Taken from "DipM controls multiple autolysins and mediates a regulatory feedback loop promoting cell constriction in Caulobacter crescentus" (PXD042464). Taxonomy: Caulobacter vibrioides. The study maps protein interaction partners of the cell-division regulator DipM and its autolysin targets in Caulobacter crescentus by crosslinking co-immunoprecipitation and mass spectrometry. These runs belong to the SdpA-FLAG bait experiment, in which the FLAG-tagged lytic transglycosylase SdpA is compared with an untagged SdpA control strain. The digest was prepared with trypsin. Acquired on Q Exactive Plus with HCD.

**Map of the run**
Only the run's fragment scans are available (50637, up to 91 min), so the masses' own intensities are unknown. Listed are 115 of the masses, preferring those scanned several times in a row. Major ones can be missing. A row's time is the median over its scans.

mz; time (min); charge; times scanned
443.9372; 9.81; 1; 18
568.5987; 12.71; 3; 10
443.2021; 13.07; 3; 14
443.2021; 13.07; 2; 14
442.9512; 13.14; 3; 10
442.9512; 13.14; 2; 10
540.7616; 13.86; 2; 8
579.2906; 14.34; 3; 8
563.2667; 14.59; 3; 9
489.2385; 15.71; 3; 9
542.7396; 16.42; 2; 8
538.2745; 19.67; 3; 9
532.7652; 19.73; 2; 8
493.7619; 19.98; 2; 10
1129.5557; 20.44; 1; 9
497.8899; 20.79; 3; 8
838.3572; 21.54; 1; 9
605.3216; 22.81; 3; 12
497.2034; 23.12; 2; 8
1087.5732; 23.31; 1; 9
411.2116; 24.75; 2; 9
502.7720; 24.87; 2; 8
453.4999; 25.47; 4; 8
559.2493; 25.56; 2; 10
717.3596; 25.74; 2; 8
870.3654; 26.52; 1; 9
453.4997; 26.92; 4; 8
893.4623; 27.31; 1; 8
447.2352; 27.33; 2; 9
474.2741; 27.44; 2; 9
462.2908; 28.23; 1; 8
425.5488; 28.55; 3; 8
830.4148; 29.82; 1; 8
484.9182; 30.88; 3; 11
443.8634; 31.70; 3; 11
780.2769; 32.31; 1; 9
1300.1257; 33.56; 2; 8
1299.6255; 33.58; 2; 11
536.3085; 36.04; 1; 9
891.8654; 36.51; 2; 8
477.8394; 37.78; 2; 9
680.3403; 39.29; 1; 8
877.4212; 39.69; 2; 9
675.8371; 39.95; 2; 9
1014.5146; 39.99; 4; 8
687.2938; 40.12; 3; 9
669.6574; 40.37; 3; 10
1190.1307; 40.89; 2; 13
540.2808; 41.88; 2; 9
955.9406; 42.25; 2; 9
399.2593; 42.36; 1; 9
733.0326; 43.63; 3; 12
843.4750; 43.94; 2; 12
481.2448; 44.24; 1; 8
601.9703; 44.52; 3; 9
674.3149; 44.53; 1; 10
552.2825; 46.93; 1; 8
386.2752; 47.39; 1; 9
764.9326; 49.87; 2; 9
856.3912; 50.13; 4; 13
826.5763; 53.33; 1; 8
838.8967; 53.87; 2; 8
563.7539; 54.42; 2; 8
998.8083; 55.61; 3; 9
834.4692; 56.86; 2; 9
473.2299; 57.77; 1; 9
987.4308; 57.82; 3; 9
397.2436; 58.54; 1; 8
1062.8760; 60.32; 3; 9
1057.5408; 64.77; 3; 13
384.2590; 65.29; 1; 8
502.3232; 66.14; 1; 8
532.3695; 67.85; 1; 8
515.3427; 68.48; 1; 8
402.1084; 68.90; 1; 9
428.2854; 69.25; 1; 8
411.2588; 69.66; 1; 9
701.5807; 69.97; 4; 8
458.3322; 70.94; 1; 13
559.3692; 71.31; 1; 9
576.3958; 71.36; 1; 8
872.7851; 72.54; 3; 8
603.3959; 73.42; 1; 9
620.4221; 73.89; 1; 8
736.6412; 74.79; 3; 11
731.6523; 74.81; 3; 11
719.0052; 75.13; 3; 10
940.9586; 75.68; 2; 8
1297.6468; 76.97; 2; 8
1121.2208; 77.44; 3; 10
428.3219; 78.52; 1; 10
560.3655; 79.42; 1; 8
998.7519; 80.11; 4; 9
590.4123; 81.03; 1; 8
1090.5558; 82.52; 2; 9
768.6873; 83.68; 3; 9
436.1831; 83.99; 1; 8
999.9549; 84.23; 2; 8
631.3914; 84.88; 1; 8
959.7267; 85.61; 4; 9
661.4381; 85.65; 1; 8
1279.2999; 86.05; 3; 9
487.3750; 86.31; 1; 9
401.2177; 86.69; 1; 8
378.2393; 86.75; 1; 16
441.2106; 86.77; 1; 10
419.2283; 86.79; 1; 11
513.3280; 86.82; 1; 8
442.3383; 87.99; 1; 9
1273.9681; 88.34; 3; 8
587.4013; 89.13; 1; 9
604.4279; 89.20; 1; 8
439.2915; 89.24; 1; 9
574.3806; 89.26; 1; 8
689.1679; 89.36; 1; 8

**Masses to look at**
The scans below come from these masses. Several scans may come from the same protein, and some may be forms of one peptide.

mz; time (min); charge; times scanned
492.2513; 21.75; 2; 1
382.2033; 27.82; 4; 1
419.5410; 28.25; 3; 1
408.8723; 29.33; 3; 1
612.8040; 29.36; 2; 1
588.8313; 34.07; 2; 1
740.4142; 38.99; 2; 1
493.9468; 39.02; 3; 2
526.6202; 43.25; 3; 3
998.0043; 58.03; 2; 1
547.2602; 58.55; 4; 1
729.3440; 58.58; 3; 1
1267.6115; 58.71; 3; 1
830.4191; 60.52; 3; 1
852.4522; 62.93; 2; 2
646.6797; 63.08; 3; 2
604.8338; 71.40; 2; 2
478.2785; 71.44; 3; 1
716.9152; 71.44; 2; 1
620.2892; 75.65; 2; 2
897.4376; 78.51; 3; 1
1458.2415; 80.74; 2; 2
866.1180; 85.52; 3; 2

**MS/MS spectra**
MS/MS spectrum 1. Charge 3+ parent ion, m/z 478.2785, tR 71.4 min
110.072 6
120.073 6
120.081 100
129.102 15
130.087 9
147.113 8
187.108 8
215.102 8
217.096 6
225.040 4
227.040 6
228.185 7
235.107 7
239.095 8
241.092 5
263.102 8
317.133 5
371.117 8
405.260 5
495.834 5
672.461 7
Peaks accounted for: 147.113 y1+, 672.461 y6+, 405.260 y7++, 263.102 b2+, 129.102 y1-H2O+, 130.087 y1-NH3+, 235.107 a2+, 187.108 DV-CO internal, 215.102 DV internal, 110.072 imm H, 120.081 imm F
Match: FDVVYHLLSLVK (0.90)
From: NADH-quinone oxidoreductase subunit C (nuoC, Q9A6X2)

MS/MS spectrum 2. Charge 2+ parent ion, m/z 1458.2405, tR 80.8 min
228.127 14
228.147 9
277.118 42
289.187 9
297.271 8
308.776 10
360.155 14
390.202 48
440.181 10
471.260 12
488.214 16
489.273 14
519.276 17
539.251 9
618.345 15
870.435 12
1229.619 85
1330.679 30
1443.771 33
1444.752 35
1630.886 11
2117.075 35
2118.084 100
Peaks accounted for: 289.187 y3+, 519.276 y5+, 618.345 y6+, 1330.679 y13+, 1443.771 y14+, 2117.075 y20+, 277.118 b2+, 390.202 b3+, 489.273 b4+, 471.260 b4-H2O+, 360.155 PFD internal, 488.214 PFDQ internal
Match: EFIVYFPFDQSVLTPEAQSVVTEAAK (0.90)
From: Outer membrane protein (CCNA_03609, A0A0H3CCM9)

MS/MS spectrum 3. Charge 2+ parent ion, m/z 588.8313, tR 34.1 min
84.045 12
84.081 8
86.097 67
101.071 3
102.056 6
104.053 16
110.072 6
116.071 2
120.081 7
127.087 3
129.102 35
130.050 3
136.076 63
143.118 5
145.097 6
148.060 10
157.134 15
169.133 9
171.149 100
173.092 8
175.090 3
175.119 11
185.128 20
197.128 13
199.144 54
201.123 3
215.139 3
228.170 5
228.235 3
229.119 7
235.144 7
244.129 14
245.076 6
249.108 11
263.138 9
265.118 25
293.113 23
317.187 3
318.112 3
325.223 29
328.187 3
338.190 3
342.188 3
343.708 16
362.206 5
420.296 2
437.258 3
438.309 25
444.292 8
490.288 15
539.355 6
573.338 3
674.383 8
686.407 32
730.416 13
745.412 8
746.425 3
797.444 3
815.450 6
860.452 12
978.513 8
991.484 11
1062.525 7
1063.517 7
Peaks accounted for: 148.060 y1+, 249.108 y2+, 490.288 y4+, 686.407 y6+, 343.708 y6++, 978.513 y8+, 199.144 b2+, 362.206 b3+, 130.050 y1-H2O+, 171.149 a2+, 169.133 PV-CO internal, 197.128 PV internal, 215.139 IT internal, 228.170 VK internal, 235.144 VY-CO internal, 263.138 VY internal, 265.118 YE-CO internal, 293.113 YE internal, 325.223 PVK internal, 438.309 PVKI internal, 539.355 PVKIT internal, 84.045 imm E-H2O, 84.081 imm K-NH3, 86.097 imm L/I, 102.056 imm E, 136.076 imm Y
Match: VVYEPVKITE (0.99)
From: NADH-quinone oxidoreductase subunit C (nuoC, Q9A6X2)

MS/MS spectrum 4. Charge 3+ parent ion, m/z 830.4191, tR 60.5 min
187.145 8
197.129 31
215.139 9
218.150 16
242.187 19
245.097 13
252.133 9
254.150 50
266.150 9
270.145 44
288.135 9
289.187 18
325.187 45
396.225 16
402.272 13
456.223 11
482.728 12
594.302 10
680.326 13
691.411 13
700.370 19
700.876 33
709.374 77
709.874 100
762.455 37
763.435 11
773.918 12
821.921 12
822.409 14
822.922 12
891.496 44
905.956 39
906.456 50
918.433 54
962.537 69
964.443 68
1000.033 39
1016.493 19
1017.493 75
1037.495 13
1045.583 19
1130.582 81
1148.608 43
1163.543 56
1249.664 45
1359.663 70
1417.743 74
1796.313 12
Peaks accounted for: 964.443 y8+, 482.728 y8++, 1163.543 y11+, 1359.663 y13+, 680.326 y13++, 918.433 b10+, 1017.493 b11+, 1130.582 b12+, 252.133 APT-H2O internal, 254.150 PVG internal, 270.145 APT internal, 325.187 PVGA internal, 396.225 PVGAA internal
Match: KAGEGGAAFEVLPVGAAPTMMDELK (0.60); none of these (0.40)
From: Oxacillin resistance-associated protein fmtC (CCNA_02127, A0A0H3C9V2), if the peptide is right
Likely interfering peptide: LKPATWAEAFAAIAAK (2+), giving 218.150 y2+, 242.187 b2+, 289.187 y3+, 402.272 y4+, 691.411 y7+, 762.455 y8+, 891.496 y9+, 1148.608 y11+, 1249.664 y12+, 1417.743 y14+

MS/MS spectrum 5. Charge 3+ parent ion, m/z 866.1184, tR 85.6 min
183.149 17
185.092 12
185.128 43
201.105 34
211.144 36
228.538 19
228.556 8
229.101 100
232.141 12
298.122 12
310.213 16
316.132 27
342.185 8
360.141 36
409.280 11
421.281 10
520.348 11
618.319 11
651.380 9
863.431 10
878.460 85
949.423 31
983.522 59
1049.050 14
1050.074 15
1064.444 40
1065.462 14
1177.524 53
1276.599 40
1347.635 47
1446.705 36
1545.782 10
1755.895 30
Peaks accounted for: 232.141 y2+, 618.319 y5+, 949.423 y8+, 1064.444 y9+, 1177.524 y10+, 1276.599 y11+, 1347.635 y12+, 1446.705 y13+, 1545.782 y14+, 1755.895 y16+, 878.460 y16++, 983.522 y18++, 1049.050 y19++, 185.128 b2+, 183.149 PL-CO internal, 185.092 SP internal, 201.105 PM-CO internal, 211.144 PL internal, 229.101 PM internal, 298.122 SPM-H2O internal, 310.213 PLV internal, 316.132 SPM internal, 342.185 MPL internal, 360.141 PMM internal, 409.280 PLVV internal, 421.281 PLPL internal, 520.348 PLPLV internal
Match: ALSPMMPLPLVVAVLDSEDEKEGR (0.99)
From: DUF1353 domain-containing protein (CCNA_00582, A0A0H3C5T5)

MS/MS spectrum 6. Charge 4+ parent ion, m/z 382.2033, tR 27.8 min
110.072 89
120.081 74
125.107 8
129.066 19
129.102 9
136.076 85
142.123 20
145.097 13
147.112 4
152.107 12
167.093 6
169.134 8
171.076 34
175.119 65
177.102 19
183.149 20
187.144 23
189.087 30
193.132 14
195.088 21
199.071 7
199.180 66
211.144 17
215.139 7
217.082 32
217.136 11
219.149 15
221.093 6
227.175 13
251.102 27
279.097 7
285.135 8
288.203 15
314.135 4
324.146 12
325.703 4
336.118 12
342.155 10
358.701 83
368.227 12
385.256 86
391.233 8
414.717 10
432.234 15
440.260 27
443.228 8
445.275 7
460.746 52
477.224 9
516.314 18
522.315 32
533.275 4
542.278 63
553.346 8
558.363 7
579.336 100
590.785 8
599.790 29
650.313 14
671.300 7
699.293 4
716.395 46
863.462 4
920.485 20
Peaks accounted for: 175.119 y1+, 288.203 y2+, 385.256 y3+, 193.132 y3++, 522.315 y4+, 579.336 y5+, 716.395 y6+, 358.701 y6++, 863.462 y7+, 432.234 y7++, 920.485 y8+, 460.746 y8++, 542.278 y9++, 599.790 y10++, 650.313 y11++, 227.175 b2+, 368.227 y3-NH3+, 590.785 y10-H2O++, 199.180 a2+, 167.093 HG-CO internal, 183.149 PL-CO internal, 187.144 LT-CO internal, 189.087 TD-CO internal, 195.088 HG internal, 199.071 TD-H2O internal, 211.144 PL internal, 215.139 LT internal, 217.082 TD internal, 221.093 YG internal, 251.102 DY-CO internal, 279.097 DY internal, 285.135 FH internal, 336.118 DYG internal, 342.155 GFH internal, 110.072 imm H, 120.081 imm F, 136.076 imm Y
Match: ILTDYGFHGHPLR (0.99)
From: NADH-quinone oxidoreductase subunit C (nuoC, Q9A6X2)

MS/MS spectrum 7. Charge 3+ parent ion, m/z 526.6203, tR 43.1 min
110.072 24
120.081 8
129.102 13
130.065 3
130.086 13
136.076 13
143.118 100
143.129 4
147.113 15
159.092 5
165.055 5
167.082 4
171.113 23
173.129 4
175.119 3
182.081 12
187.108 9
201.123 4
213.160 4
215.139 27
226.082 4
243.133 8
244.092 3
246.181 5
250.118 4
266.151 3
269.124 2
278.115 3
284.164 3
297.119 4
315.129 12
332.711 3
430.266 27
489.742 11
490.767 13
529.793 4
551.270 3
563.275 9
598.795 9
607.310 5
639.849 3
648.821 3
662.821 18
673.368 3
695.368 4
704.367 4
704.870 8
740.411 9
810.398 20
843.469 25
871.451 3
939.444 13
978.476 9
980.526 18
Peaks accounted for: 147.113 y1+, 246.181 y2+, 430.266 y4+, 673.368 y6+, 843.469 y8+, 980.526 y9+, 490.767 y9++, 639.849 y12++, 704.367 y13++, 171.113 b2+, 129.102 y1-H2O+, 130.086 y1-NH3+, 695.368 y13-H2O++, 143.118 a2+, 187.108 SV internal, 226.082 EN-H2O internal, 244.092 EN internal, 297.119 ENA-H2O internal, 315.129 ENA internal, 110.072 imm H, 159.092 imm W
Match: AVENALHGLGWPSVK (0.99)
From: Phosphoribosylformylglycinamidine synthase subunit PurS (purS, A0A0H3CCH0)

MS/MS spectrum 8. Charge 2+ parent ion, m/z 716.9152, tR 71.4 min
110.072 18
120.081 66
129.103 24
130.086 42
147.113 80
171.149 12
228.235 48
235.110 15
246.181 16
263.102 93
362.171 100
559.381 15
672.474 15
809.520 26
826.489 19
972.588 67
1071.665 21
Peaks accounted for: 147.113 y1+, 246.181 y2+, 559.381 y5+, 809.520 y7+, 972.588 y8+, 1071.665 y9+, 263.102 b2+, 362.171 b3+, 129.103 y1-H2O+, 130.086 y1-NH3+, 235.110 a2+, 110.072 imm H, 120.081 imm F
Match: FDVVYHLLSLVK (0.99)
From: NADH-quinone oxidoreductase subunit C (nuoC, Q9A6X2)

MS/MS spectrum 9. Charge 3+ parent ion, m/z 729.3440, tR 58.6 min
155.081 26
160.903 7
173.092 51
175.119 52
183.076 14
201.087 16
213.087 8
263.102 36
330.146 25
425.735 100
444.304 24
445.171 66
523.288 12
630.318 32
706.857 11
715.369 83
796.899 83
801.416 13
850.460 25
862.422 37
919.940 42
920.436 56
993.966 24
Peaks accounted for: 175.119 y1+, 444.304 y3+, 850.460 y7+, 425.735 y7++, 630.318 y10++, 715.369 y12++, 796.899 y13++, 862.422 y14++, 919.940 y15++, 201.087 b2+, 706.857 y12-NH3++, 183.076 b2-H2O+, 330.146 b3-H2O+, 445.171 b4-H2O+, 173.092 a2+, 213.087 PD internal, 263.102 FD internal, 920.436 y15++ 13C
Match: EAFDMYGIFFDGHPDLRR (0.99)
From: NADH-quinone oxidoreductase subunit C (nuoC, Q9A6X2)

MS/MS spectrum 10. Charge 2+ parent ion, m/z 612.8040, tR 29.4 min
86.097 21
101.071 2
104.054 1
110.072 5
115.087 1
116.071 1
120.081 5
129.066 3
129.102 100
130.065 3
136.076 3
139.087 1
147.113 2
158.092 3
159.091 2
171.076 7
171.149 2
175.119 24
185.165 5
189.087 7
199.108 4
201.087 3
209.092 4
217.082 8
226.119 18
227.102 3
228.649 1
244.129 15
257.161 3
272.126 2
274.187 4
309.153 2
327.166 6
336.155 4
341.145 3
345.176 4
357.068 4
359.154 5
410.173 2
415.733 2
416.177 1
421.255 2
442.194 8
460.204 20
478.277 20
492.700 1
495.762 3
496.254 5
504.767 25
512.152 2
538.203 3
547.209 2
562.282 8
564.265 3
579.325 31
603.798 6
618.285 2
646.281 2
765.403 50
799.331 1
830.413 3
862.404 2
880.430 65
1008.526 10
Peaks accounted for: 175.119 y1+, 274.187 y2+, 421.255 y3+, 478.277 y4+, 579.325 y5+, 765.403 y6+, 880.430 y7+, 1008.526 y8+, 504.767 y8++, 562.282 y9++, 217.082 b2+, 345.176 b3+, 460.204 b4+, 646.281 b5+, 158.092 y1-NH3+, 257.161 y2-NH3+, 495.762 y8-H2O++, 496.254 y8-NH3++, 327.166 b3-H2O+, 442.194 b4-H2O+, 189.087 a2+, 618.285 a5+, 603.798 p-H2O++, 244.129 DK internal, 359.154 DKD internal, 120.081 imm F, 159.091 imm W
Match: TDKDWTGFVR (0.99)
From: Outer membrane protein (CCNA_03609, A0A0H3CCM9)

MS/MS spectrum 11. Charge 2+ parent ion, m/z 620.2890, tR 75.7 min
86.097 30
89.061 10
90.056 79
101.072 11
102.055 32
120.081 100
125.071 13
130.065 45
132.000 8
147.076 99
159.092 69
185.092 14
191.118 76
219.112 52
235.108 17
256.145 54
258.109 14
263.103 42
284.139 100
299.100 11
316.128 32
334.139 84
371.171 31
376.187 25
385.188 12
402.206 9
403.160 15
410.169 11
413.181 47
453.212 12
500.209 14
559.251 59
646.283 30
Peaks accounted for: 90.056 y1+, 147.076 y2+, 559.251 y5+, 646.283 y6+, 219.112 b2+, 334.139 b3+, 258.109 y3-H2O+, 316.128 b3-H2O+, 191.118 a2+, 185.092 SP internal, 235.108 FD-CO internal, 256.145 PW-CO internal, 263.103 FD internal, 284.139 PW internal, 371.171 SPW internal, 376.187 DFL internal, 410.169 FDF internal, 413.181 PWE internal, 86.097 imm L/I, 102.055 imm E, 120.081 imm F, 159.092 imm W
Match: AFDFLSPWEGA (0.99)
From: NADH-quinone oxidoreductase subunit C (nuoC, Q9A6X2)

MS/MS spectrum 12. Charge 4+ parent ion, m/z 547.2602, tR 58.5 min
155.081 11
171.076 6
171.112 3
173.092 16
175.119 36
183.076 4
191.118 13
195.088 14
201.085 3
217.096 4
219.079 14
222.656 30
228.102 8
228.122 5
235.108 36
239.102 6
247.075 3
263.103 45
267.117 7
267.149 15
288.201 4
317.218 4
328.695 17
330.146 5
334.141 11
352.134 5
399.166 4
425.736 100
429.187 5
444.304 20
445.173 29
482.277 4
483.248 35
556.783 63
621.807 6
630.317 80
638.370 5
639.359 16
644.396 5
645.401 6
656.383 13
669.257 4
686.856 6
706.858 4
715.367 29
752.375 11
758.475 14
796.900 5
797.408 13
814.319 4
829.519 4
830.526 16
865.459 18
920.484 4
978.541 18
The same neutral mass as scan 9, in a different charge state and at about the same time. Recurring here: scan 9's b2+, y1+, y3+, y7++, y10++, y12++ and y13++.
Peaks accounted for: 175.119 y1+, 444.304 y3+, 222.656 y3++, 656.383 y5+, 328.695 y5++, 425.736 y7++, 483.248 y8++, 556.783 y9++, 630.317 y10++, 686.856 y11++, 715.367 y12++, 796.900 y13++, 201.085 b2+, 638.370 y5-H2O+, 639.359 y5-NH3+, 621.807 y10-NH3++, 706.858 y12-NH3++, 183.076 b2-H2O+, 330.146 b3-H2O+, 445.173 b4-H2O+, 173.092 a2+, 171.112 GI internal, 195.088 GH internal, 219.079 DM-CO internal, 235.108 FD-CO internal, 247.075 DM internal, 263.103 FD internal, 334.141 AFD internal, 352.134 MYG internal
Match: EAFDMYGIFFDGHPDLRR (0.99)
From: NADH-quinone oxidoreductase subunit C (nuoC, Q9A6X2)

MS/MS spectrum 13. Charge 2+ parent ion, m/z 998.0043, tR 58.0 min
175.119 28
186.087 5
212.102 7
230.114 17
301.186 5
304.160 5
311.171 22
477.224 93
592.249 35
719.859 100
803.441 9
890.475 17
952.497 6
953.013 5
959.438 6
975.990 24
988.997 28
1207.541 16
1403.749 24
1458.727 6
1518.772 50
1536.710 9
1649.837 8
Peaks accounted for: 175.119 y1+, 477.224 y4+, 592.249 y5+, 719.859 y12++, 230.114 b3+, 1403.749 b13+, 1518.772 b14+, 959.438 y8-NH3+, 1207.541 y10-NH3+, 1536.710 y13-NH3+, 212.102 b3-H2O+, 311.171 b4-H2O+, 988.997 p-H2O++
Match: AASVIDTLTFLRDDAAC(+57.02)R (0.90)
From: NADH-quinone oxidoreductase subunit C (nuoC, Q9A6X2)

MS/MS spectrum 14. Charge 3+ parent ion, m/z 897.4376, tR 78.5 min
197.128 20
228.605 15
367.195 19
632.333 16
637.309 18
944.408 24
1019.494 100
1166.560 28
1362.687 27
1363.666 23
Peaks accounted for: 637.309 y4+, 1019.494 y8+, 1166.560 y9+, 1362.687 y11+, 197.128 PV internal
Match: VSTDEDTPVPSVTPVFPVADWFER (0.60); none of these (0.40)
From: NADH-quinone oxidoreductase subunit C (nuoC, Q9A6X2), if the peptide is right

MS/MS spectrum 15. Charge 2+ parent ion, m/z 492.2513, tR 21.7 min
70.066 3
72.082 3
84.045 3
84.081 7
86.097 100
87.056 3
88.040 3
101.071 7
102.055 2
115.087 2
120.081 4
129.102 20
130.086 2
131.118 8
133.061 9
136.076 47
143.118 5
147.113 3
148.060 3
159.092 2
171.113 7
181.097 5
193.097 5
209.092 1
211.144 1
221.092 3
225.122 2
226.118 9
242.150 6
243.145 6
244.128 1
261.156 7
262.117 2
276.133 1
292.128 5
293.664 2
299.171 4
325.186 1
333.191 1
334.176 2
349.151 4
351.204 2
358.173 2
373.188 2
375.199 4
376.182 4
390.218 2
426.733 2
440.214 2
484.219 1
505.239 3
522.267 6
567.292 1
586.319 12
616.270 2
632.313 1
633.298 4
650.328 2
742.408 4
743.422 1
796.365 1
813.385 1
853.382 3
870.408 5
Peaks accounted for: 133.061 y1+, 261.156 y2+, 375.199 y3+, 522.267 y4+, 650.328 y5+, 813.385 y6+, 870.408 y7+, 171.113 b2+, 334.176 b3+, 243.145 y2-H2O+, 244.128 y2-NH3+, 358.173 y3-NH3+, 505.239 y4-NH3+, 633.298 y5-NH3+, 796.365 y6-NH3+, 853.382 y7-NH3+, 143.118 a2+, 193.097 GY-CO internal, 221.092 GY internal, 262.117 FN internal, 276.133 QF internal, 292.128 YQ internal, 349.151 GYQ internal, 84.045 imm Q-NH3, 84.081 imm K-NH3, 86.097 imm L/I, 87.056 imm N, 101.071 imm Q, 120.081 imm F, 136.076 imm Y
Match: LGYQFNKN (0.99)
From: Outer membrane protein (CCNA_03609, A0A0H3CCM9)

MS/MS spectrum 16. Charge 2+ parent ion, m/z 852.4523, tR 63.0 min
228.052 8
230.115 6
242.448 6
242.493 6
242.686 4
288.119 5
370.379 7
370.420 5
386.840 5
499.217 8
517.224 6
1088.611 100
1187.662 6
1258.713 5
Peaks accounted for: 1088.611 y10+, 1187.662 y11+, 1258.713 y12+, 288.119 b3+, 517.224 b6+, 499.217 b6-H2O+, 230.115 SAA internal
Match: TGESAAVPLEAFSLVGR (0.90)
From: Oxacillin resistance-associated protein fmtC (CCNA_02127, A0A0H3C9V2)

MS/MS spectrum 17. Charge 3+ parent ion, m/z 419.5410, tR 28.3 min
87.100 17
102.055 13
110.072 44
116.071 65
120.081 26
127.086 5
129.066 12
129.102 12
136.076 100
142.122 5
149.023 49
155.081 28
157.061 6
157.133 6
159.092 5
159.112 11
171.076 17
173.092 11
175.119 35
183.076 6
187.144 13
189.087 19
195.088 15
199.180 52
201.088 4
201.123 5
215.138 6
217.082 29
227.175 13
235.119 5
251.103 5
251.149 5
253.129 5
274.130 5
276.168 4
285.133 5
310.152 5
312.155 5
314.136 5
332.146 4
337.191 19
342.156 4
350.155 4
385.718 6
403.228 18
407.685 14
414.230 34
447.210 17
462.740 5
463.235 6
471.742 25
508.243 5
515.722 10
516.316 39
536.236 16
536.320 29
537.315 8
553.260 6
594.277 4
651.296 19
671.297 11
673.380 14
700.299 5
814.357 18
Compared with scan 6, the neutral mass is about 269.18 Da lighter. The peaks in common include scan 6's b2+. Shifted by that mass: scan 6's y3+ to 116.071 (y1+ here), y4+ to 253.129 (y2+ here), y5+ to 310.152 (y3+ here), y6+ to 447.210 (y4+ here), y7+ to 594.277 (y5+ here).
Peaks accounted for: 116.071 y1+, 253.129 y2+, 310.152 y3+, 447.210 y4+, 594.277 y5+, 651.296 y6+, 814.357 y7+, 407.685 y7++, 515.722 y9++, 227.175 b2+, 235.119 y2-H2O+, 199.180 a2+, 332.146 HGH internal, 342.156 GFH internal, 110.072 imm H, 120.081 imm F, 136.076 imm Y
Match: ILTDYGFHGHP (0.99)
From: NADH-quinone oxidoreductase subunit C (nuoC, Q9A6X2)

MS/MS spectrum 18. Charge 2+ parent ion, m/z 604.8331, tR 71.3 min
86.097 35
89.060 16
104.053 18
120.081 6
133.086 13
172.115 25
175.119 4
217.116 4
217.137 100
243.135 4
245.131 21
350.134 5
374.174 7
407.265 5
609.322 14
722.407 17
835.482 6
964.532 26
Peaks accounted for: 407.265 y3+, 609.322 y5+, 722.407 y6+, 964.532 y8+, 245.131 b2+, 374.174 b3+, 217.137 a2+, 243.135 IE internal, 350.134 SDF internal, 86.097 imm L/I, 104.053 imm M, 120.081 imm F
Match: MIEILSDFLK (0.99)
From: GT1-family glycosyltransferase (CCNA_00469, A0A0H3C3T2)

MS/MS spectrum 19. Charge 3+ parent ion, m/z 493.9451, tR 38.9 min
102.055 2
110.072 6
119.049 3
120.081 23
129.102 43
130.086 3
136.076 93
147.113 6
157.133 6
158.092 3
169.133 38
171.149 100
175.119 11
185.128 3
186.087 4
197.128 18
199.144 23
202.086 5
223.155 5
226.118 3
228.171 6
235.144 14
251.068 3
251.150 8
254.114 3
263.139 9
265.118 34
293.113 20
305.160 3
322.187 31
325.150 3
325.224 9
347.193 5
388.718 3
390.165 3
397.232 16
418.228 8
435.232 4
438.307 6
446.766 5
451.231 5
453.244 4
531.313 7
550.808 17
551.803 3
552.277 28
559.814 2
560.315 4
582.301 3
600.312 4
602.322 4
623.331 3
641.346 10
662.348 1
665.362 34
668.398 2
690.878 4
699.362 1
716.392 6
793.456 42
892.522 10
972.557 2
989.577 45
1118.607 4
Against scan 3, the neutral mass is about 303.17 Da heavier. The peaks in common include scan 3's b2+. Moved by the same mass: that scan's y1+ to 451.231 (y3+ here), y2+ to 552.277 (y4+ here), y4+ to 793.456 (y6+ here), y6+ to 989.577 (y8+ here).
Peaks accounted for: 175.119 y1+, 322.187 y2+, 451.231 y3+, 226.118 y3++, 552.277 y4+, 665.362 y5+, 793.456 y6+, 397.232 y6++, 892.522 y7+, 446.766 y7++, 989.577 y8+, 559.814 y9++, 641.346 y10++, 690.878 y11++, 199.144 b2+, 158.092 y1-NH3+, 305.160 y2-NH3+, 388.718 y6-NH3++, 972.557 y8-NH3+, 550.808 y9-H2O++, 171.149 a2+, 169.133 PV-CO internal, 197.128 PV internal, 228.171 VK internal, 235.144 VY-CO internal, 263.139 VY internal, 265.118 YE-CO internal, 293.113 YE internal, 325.224 PVK internal, 390.165 YEP internal, 438.307 PVKI internal, 668.398 PVKITE internal, 102.055 imm E, 120.081 imm F, 136.076 imm Y
Match: VVYEPVKITEFR (0.99)
From: NADH-quinone oxidoreductase subunit C (nuoC, Q9A6X2)
Likely interfering peptide: HITTFYGQLAAEK (3+), giving 147.113 y1+, 251.150 b2+, 347.193 y3+, 418.228 y4+, 453.244 b4+, 531.313 y5+, 600.312 b5+, 716.392 y7+

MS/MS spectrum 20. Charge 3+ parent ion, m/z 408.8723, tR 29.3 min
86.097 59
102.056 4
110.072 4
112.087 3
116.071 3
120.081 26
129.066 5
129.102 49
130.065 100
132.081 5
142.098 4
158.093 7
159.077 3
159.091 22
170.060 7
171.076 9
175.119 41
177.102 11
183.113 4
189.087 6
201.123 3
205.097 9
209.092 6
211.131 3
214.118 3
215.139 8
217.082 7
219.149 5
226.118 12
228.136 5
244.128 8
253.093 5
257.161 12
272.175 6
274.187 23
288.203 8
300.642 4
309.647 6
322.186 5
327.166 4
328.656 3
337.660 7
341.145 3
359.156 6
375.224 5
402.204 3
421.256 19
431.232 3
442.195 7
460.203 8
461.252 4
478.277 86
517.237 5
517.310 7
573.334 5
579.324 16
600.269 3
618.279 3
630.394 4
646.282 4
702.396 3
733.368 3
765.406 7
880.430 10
Same neutral mass as scan 10, at another charge and at about the same time. Recurring here: scan 10's b5+, y1+, y2+, y3+, y4+, y5+, y6+ and y7+.
Peaks accounted for: 175.119 y1+, 274.187 y2+, 421.256 y3+, 211.131 y3++, 478.277 y4+, 579.324 y5+, 765.406 y6+, 880.430 y7+, 217.082 b2+, 460.203 b4+, 646.282 b5+, 158.093 y1-NH3+, 257.161 y2-NH3+, 461.252 y4-NH3+, 327.166 b3-H2O+, 442.195 b4-H2O+, 517.237 b9-NH3++, 189.087 a2+, 159.077 TG internal, 177.102 GF-CO internal, 205.097 GF internal, 244.128 DK internal, 359.156 DKD internal, 112.087 imm R-NH3, 120.081 imm F, 159.091 imm W
Match: TDKDWTGFVR (0.99)
From: Outer membrane protein (CCNA_03609, A0A0H3CCM9)

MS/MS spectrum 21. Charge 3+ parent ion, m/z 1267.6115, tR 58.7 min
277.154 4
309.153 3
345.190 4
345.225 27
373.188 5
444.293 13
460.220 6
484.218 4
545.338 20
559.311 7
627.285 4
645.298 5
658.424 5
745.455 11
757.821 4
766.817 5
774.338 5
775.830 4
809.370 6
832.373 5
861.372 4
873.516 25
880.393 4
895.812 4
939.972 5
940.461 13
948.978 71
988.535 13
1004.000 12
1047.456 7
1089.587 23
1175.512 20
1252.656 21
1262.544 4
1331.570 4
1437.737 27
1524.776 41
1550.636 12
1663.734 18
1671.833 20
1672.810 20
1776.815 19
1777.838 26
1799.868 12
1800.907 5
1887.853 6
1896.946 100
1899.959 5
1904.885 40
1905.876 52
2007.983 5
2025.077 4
Peaks accounted for: 345.225 y3+, 444.293 y4+, 545.338 y5+, 658.424 y6+, 745.455 y7+, 873.516 y8+, 988.535 y9+, 1089.587 y10+, 1252.656 y11+, 1437.737 y13+, 1524.776 y14+, 1671.833 y15+, 1799.868 y17+, 1896.946 y18+, 948.978 y18++, 277.154 b2+, 774.338 b7+, 861.372 b8+, 1047.456 b9+, 1175.512 b10+, 1262.544 b11+, 1550.636 b15+, 775.830 b15++, 1663.734 b16+, 832.373 b16++, 1776.815 b17+, 1904.885 b18+, 939.972 y18-H2O++, 940.461 y18-NH3++, 2007.983 y19-NH3+, 1004.000 y19-H2O++, 1331.570 b12-H2O+, 766.817 b15-H2O++, 880.393 b17-NH3++, 1887.853 b18-NH3+, 373.188 PGAF internal, 460.220 PGAFS internal, 1905.876 b18+ 13C
Match: YLTGSDHSWQSSGSGLLQPGAFSGQYTDQSLTVGLR (0.99)
From: Outer membrane protein (CCNA_03609, A0A0H3CCM9)

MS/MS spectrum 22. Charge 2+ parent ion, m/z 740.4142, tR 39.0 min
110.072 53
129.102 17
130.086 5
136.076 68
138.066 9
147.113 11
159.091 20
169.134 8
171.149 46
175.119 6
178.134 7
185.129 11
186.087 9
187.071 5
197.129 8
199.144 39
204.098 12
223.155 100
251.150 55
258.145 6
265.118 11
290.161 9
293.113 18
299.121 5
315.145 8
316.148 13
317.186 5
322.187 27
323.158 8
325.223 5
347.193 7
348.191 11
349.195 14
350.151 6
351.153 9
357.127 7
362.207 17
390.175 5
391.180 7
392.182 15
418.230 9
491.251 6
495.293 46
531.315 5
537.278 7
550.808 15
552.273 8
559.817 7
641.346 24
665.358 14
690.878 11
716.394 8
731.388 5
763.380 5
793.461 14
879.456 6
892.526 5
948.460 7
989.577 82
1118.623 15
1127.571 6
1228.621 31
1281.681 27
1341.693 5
The same neutral mass as scan 19, in a different charge state and at about the same time. Shared peaks include scan 19's y4+, y5+, y6+, y7+, y8+, y9++, y10++ and y11++.
Peaks accounted for: 175.119 y1+, 322.187 y2+, 552.273 y4+, 665.358 y5+, 793.461 y6+, 892.526 y7+, 989.577 y8+, 495.293 y8++, 1118.623 y9+, 559.817 y9++, 1281.681 y10+, 641.346 y10++, 690.878 y11++, 199.144 b2+, 362.207 b3+, 491.251 b4+, 550.808 y9-H2O++, 171.149 a2+, 169.134 PV-CO internal, 197.129 PV internal, 265.118 YE-CO internal, 293.113 YE internal, 325.223 PVK internal, 392.182 VYE internal, 136.076 imm Y
Match: VVYEPVKITEFR (0.99)
From: NADH-quinone oxidoreductase subunit C (nuoC, Q9A6X2)
Likely interfering peptide: HITTFYGQLAAEK (2+), giving 147.113 y1+, 251.150 b2+, 347.193 y3+, 418.230 y4+, 531.315 y5+, 716.394 y7+, 763.380 b6+, 879.456 y8+, 948.460 b8+, 1127.571 y10+, 1228.621 y11+

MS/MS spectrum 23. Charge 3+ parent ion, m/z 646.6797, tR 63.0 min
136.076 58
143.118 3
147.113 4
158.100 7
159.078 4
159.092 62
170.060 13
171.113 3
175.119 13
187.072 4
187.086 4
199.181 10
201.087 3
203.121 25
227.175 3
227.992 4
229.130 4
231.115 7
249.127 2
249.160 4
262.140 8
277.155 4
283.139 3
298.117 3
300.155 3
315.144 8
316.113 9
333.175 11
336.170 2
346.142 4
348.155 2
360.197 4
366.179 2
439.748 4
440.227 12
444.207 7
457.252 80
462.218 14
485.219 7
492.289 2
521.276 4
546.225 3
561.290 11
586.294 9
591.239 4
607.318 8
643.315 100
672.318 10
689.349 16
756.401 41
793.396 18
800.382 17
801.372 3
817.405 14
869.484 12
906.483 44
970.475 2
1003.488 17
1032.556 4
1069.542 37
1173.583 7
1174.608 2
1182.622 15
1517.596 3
Peaks accounted for: 175.119 y1+, 360.197 y3+, 457.252 y4+, 229.130 y4++, 586.294 y5+, 643.315 y6+, 756.401 y7+, 869.484 y8+, 1032.556 y9+, 492.289 b5+, 607.318 b6+, 793.396 b7+, 906.483 b8+, 1069.542 b9+, 1182.622 b10+, 440.227 y4-NH3+, 143.118 AV-CO internal, 159.078 GE-CO internal, 171.113 AV internal, 187.072 GE internal, 199.181 LI-CO internal, 227.175 LI internal, 249.160 LY-CO internal, 277.155 LY internal, 283.139 PGQ internal, 300.155 IGE internal, 366.179 LHD internal, 136.076 imm Y, 159.092 imm W
Match: AAVLHDWLYLIGEPGQR (0.99)
From: DUF1353 domain-containing protein (CCNA_00582, A0A0H3C5T5)
Likely interfering peptide: MVDAEFAGIWQQVEADK (3+), giving 147.113 y1+, 231.115 b2+, 262.140 y2+, 333.175 y3+, 346.142 b3+, 462.218 y4+, 546.225 b5+, 561.290 y5+, 689.349 y6+, 817.405 y7+, 1003.488 y8+, 1173.583 y10+

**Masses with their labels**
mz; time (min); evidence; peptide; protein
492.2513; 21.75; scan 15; LGYQFNKN; Outer membrane protein (A0A0H3CCM9)
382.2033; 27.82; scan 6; ILTDYGFHGHPLR; nuoC
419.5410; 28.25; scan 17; ILTDYGFHGHP; nuoC
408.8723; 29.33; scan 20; TDKDWTGFVR; Outer membrane protein (A0A0H3CCM9)
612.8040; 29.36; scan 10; TDKDWTGFVR; Outer membrane protein (A0A0H3CCM9)
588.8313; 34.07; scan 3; VVYEPVKITE; nuoC
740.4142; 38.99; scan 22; VVYEPVKITEFR; nuoC
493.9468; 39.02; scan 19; VVYEPVKITEFR; nuoC
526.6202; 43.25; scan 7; AVENALHGLGWPSVK; purS
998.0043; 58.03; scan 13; AASVIDTLTFLRDDAAC(+57.02)R; nuoC
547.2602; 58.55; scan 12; EAFDMYGIFFDGHPDLRR; nuoC
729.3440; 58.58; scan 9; EAFDMYGIFFDGHPDLRR; nuoC
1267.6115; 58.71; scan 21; YLTGSDHSWQSSGSGLLQPGAFSGQYTDQSLTVGLR; Outer membrane protein (A0A0H3CCM9)
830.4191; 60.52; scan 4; KAGEGGAAFEVLPVGAAPTMMDELK (uncertain); Oxacillin resistance-associated protein fmtC (A0A0H3C9V2), if the peptide is right
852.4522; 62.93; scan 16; TGESAAVPLEAFSLVGR; Oxacillin resistance-associated protein fmtC (A0A0H3C9V2)
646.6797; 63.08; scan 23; AAVLHDWLYLIGEPGQR; DUF1353 domain-containing protein (A0A0H3C5T5)
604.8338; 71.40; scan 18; MIEILSDFLK; GT1-family glycosyltransferase (A0A0H3C3T2)
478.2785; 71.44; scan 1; FDVVYHLLSLVK; nuoC
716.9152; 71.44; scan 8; FDVVYHLLSLVK; nuoC
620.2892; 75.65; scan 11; AFDFLSPWEGA; nuoC
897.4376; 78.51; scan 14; VSTDEDTPVPSVTPVFPVADWFER (uncertain); nuoC, if the peptide is right
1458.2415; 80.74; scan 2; EFIVYFPFDQSVLTPEAQSVVTEAAK; Outer membrane protein (A0A0H3CCM9)
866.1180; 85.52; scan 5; ALSPMMPLPLVVAVLDSEDEKEGR; DUF1353 domain-containing protein (A0A0H3C5T5)

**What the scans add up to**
- Scans 1, 3, 6, 8, 9, 11, 12, 13, 17, 19 and 22: 8 peptides of NADH-quinone oxidoreductase subunit C (nuoC, Q9A6X2). These scans cover residues 35-52, 71-82, 114-144 and 164-186 of its 197 residues. Scan 14 may belong here too.
- Scans 2, 10, 15, 20 and 21: 4 peptides of Outer membrane protein (CCNA_03609, A0A0H3CCM9). These scans cover residues 61-78, 217-252 and 294-319 of its 401 residues.
- Scans 5 and 23: 2 peptides of DUF1353 domain-containing protein (CCNA_00582, A0A0H3C5T5). These scans cover residues 16-39 and 89-105 of its 185 residues.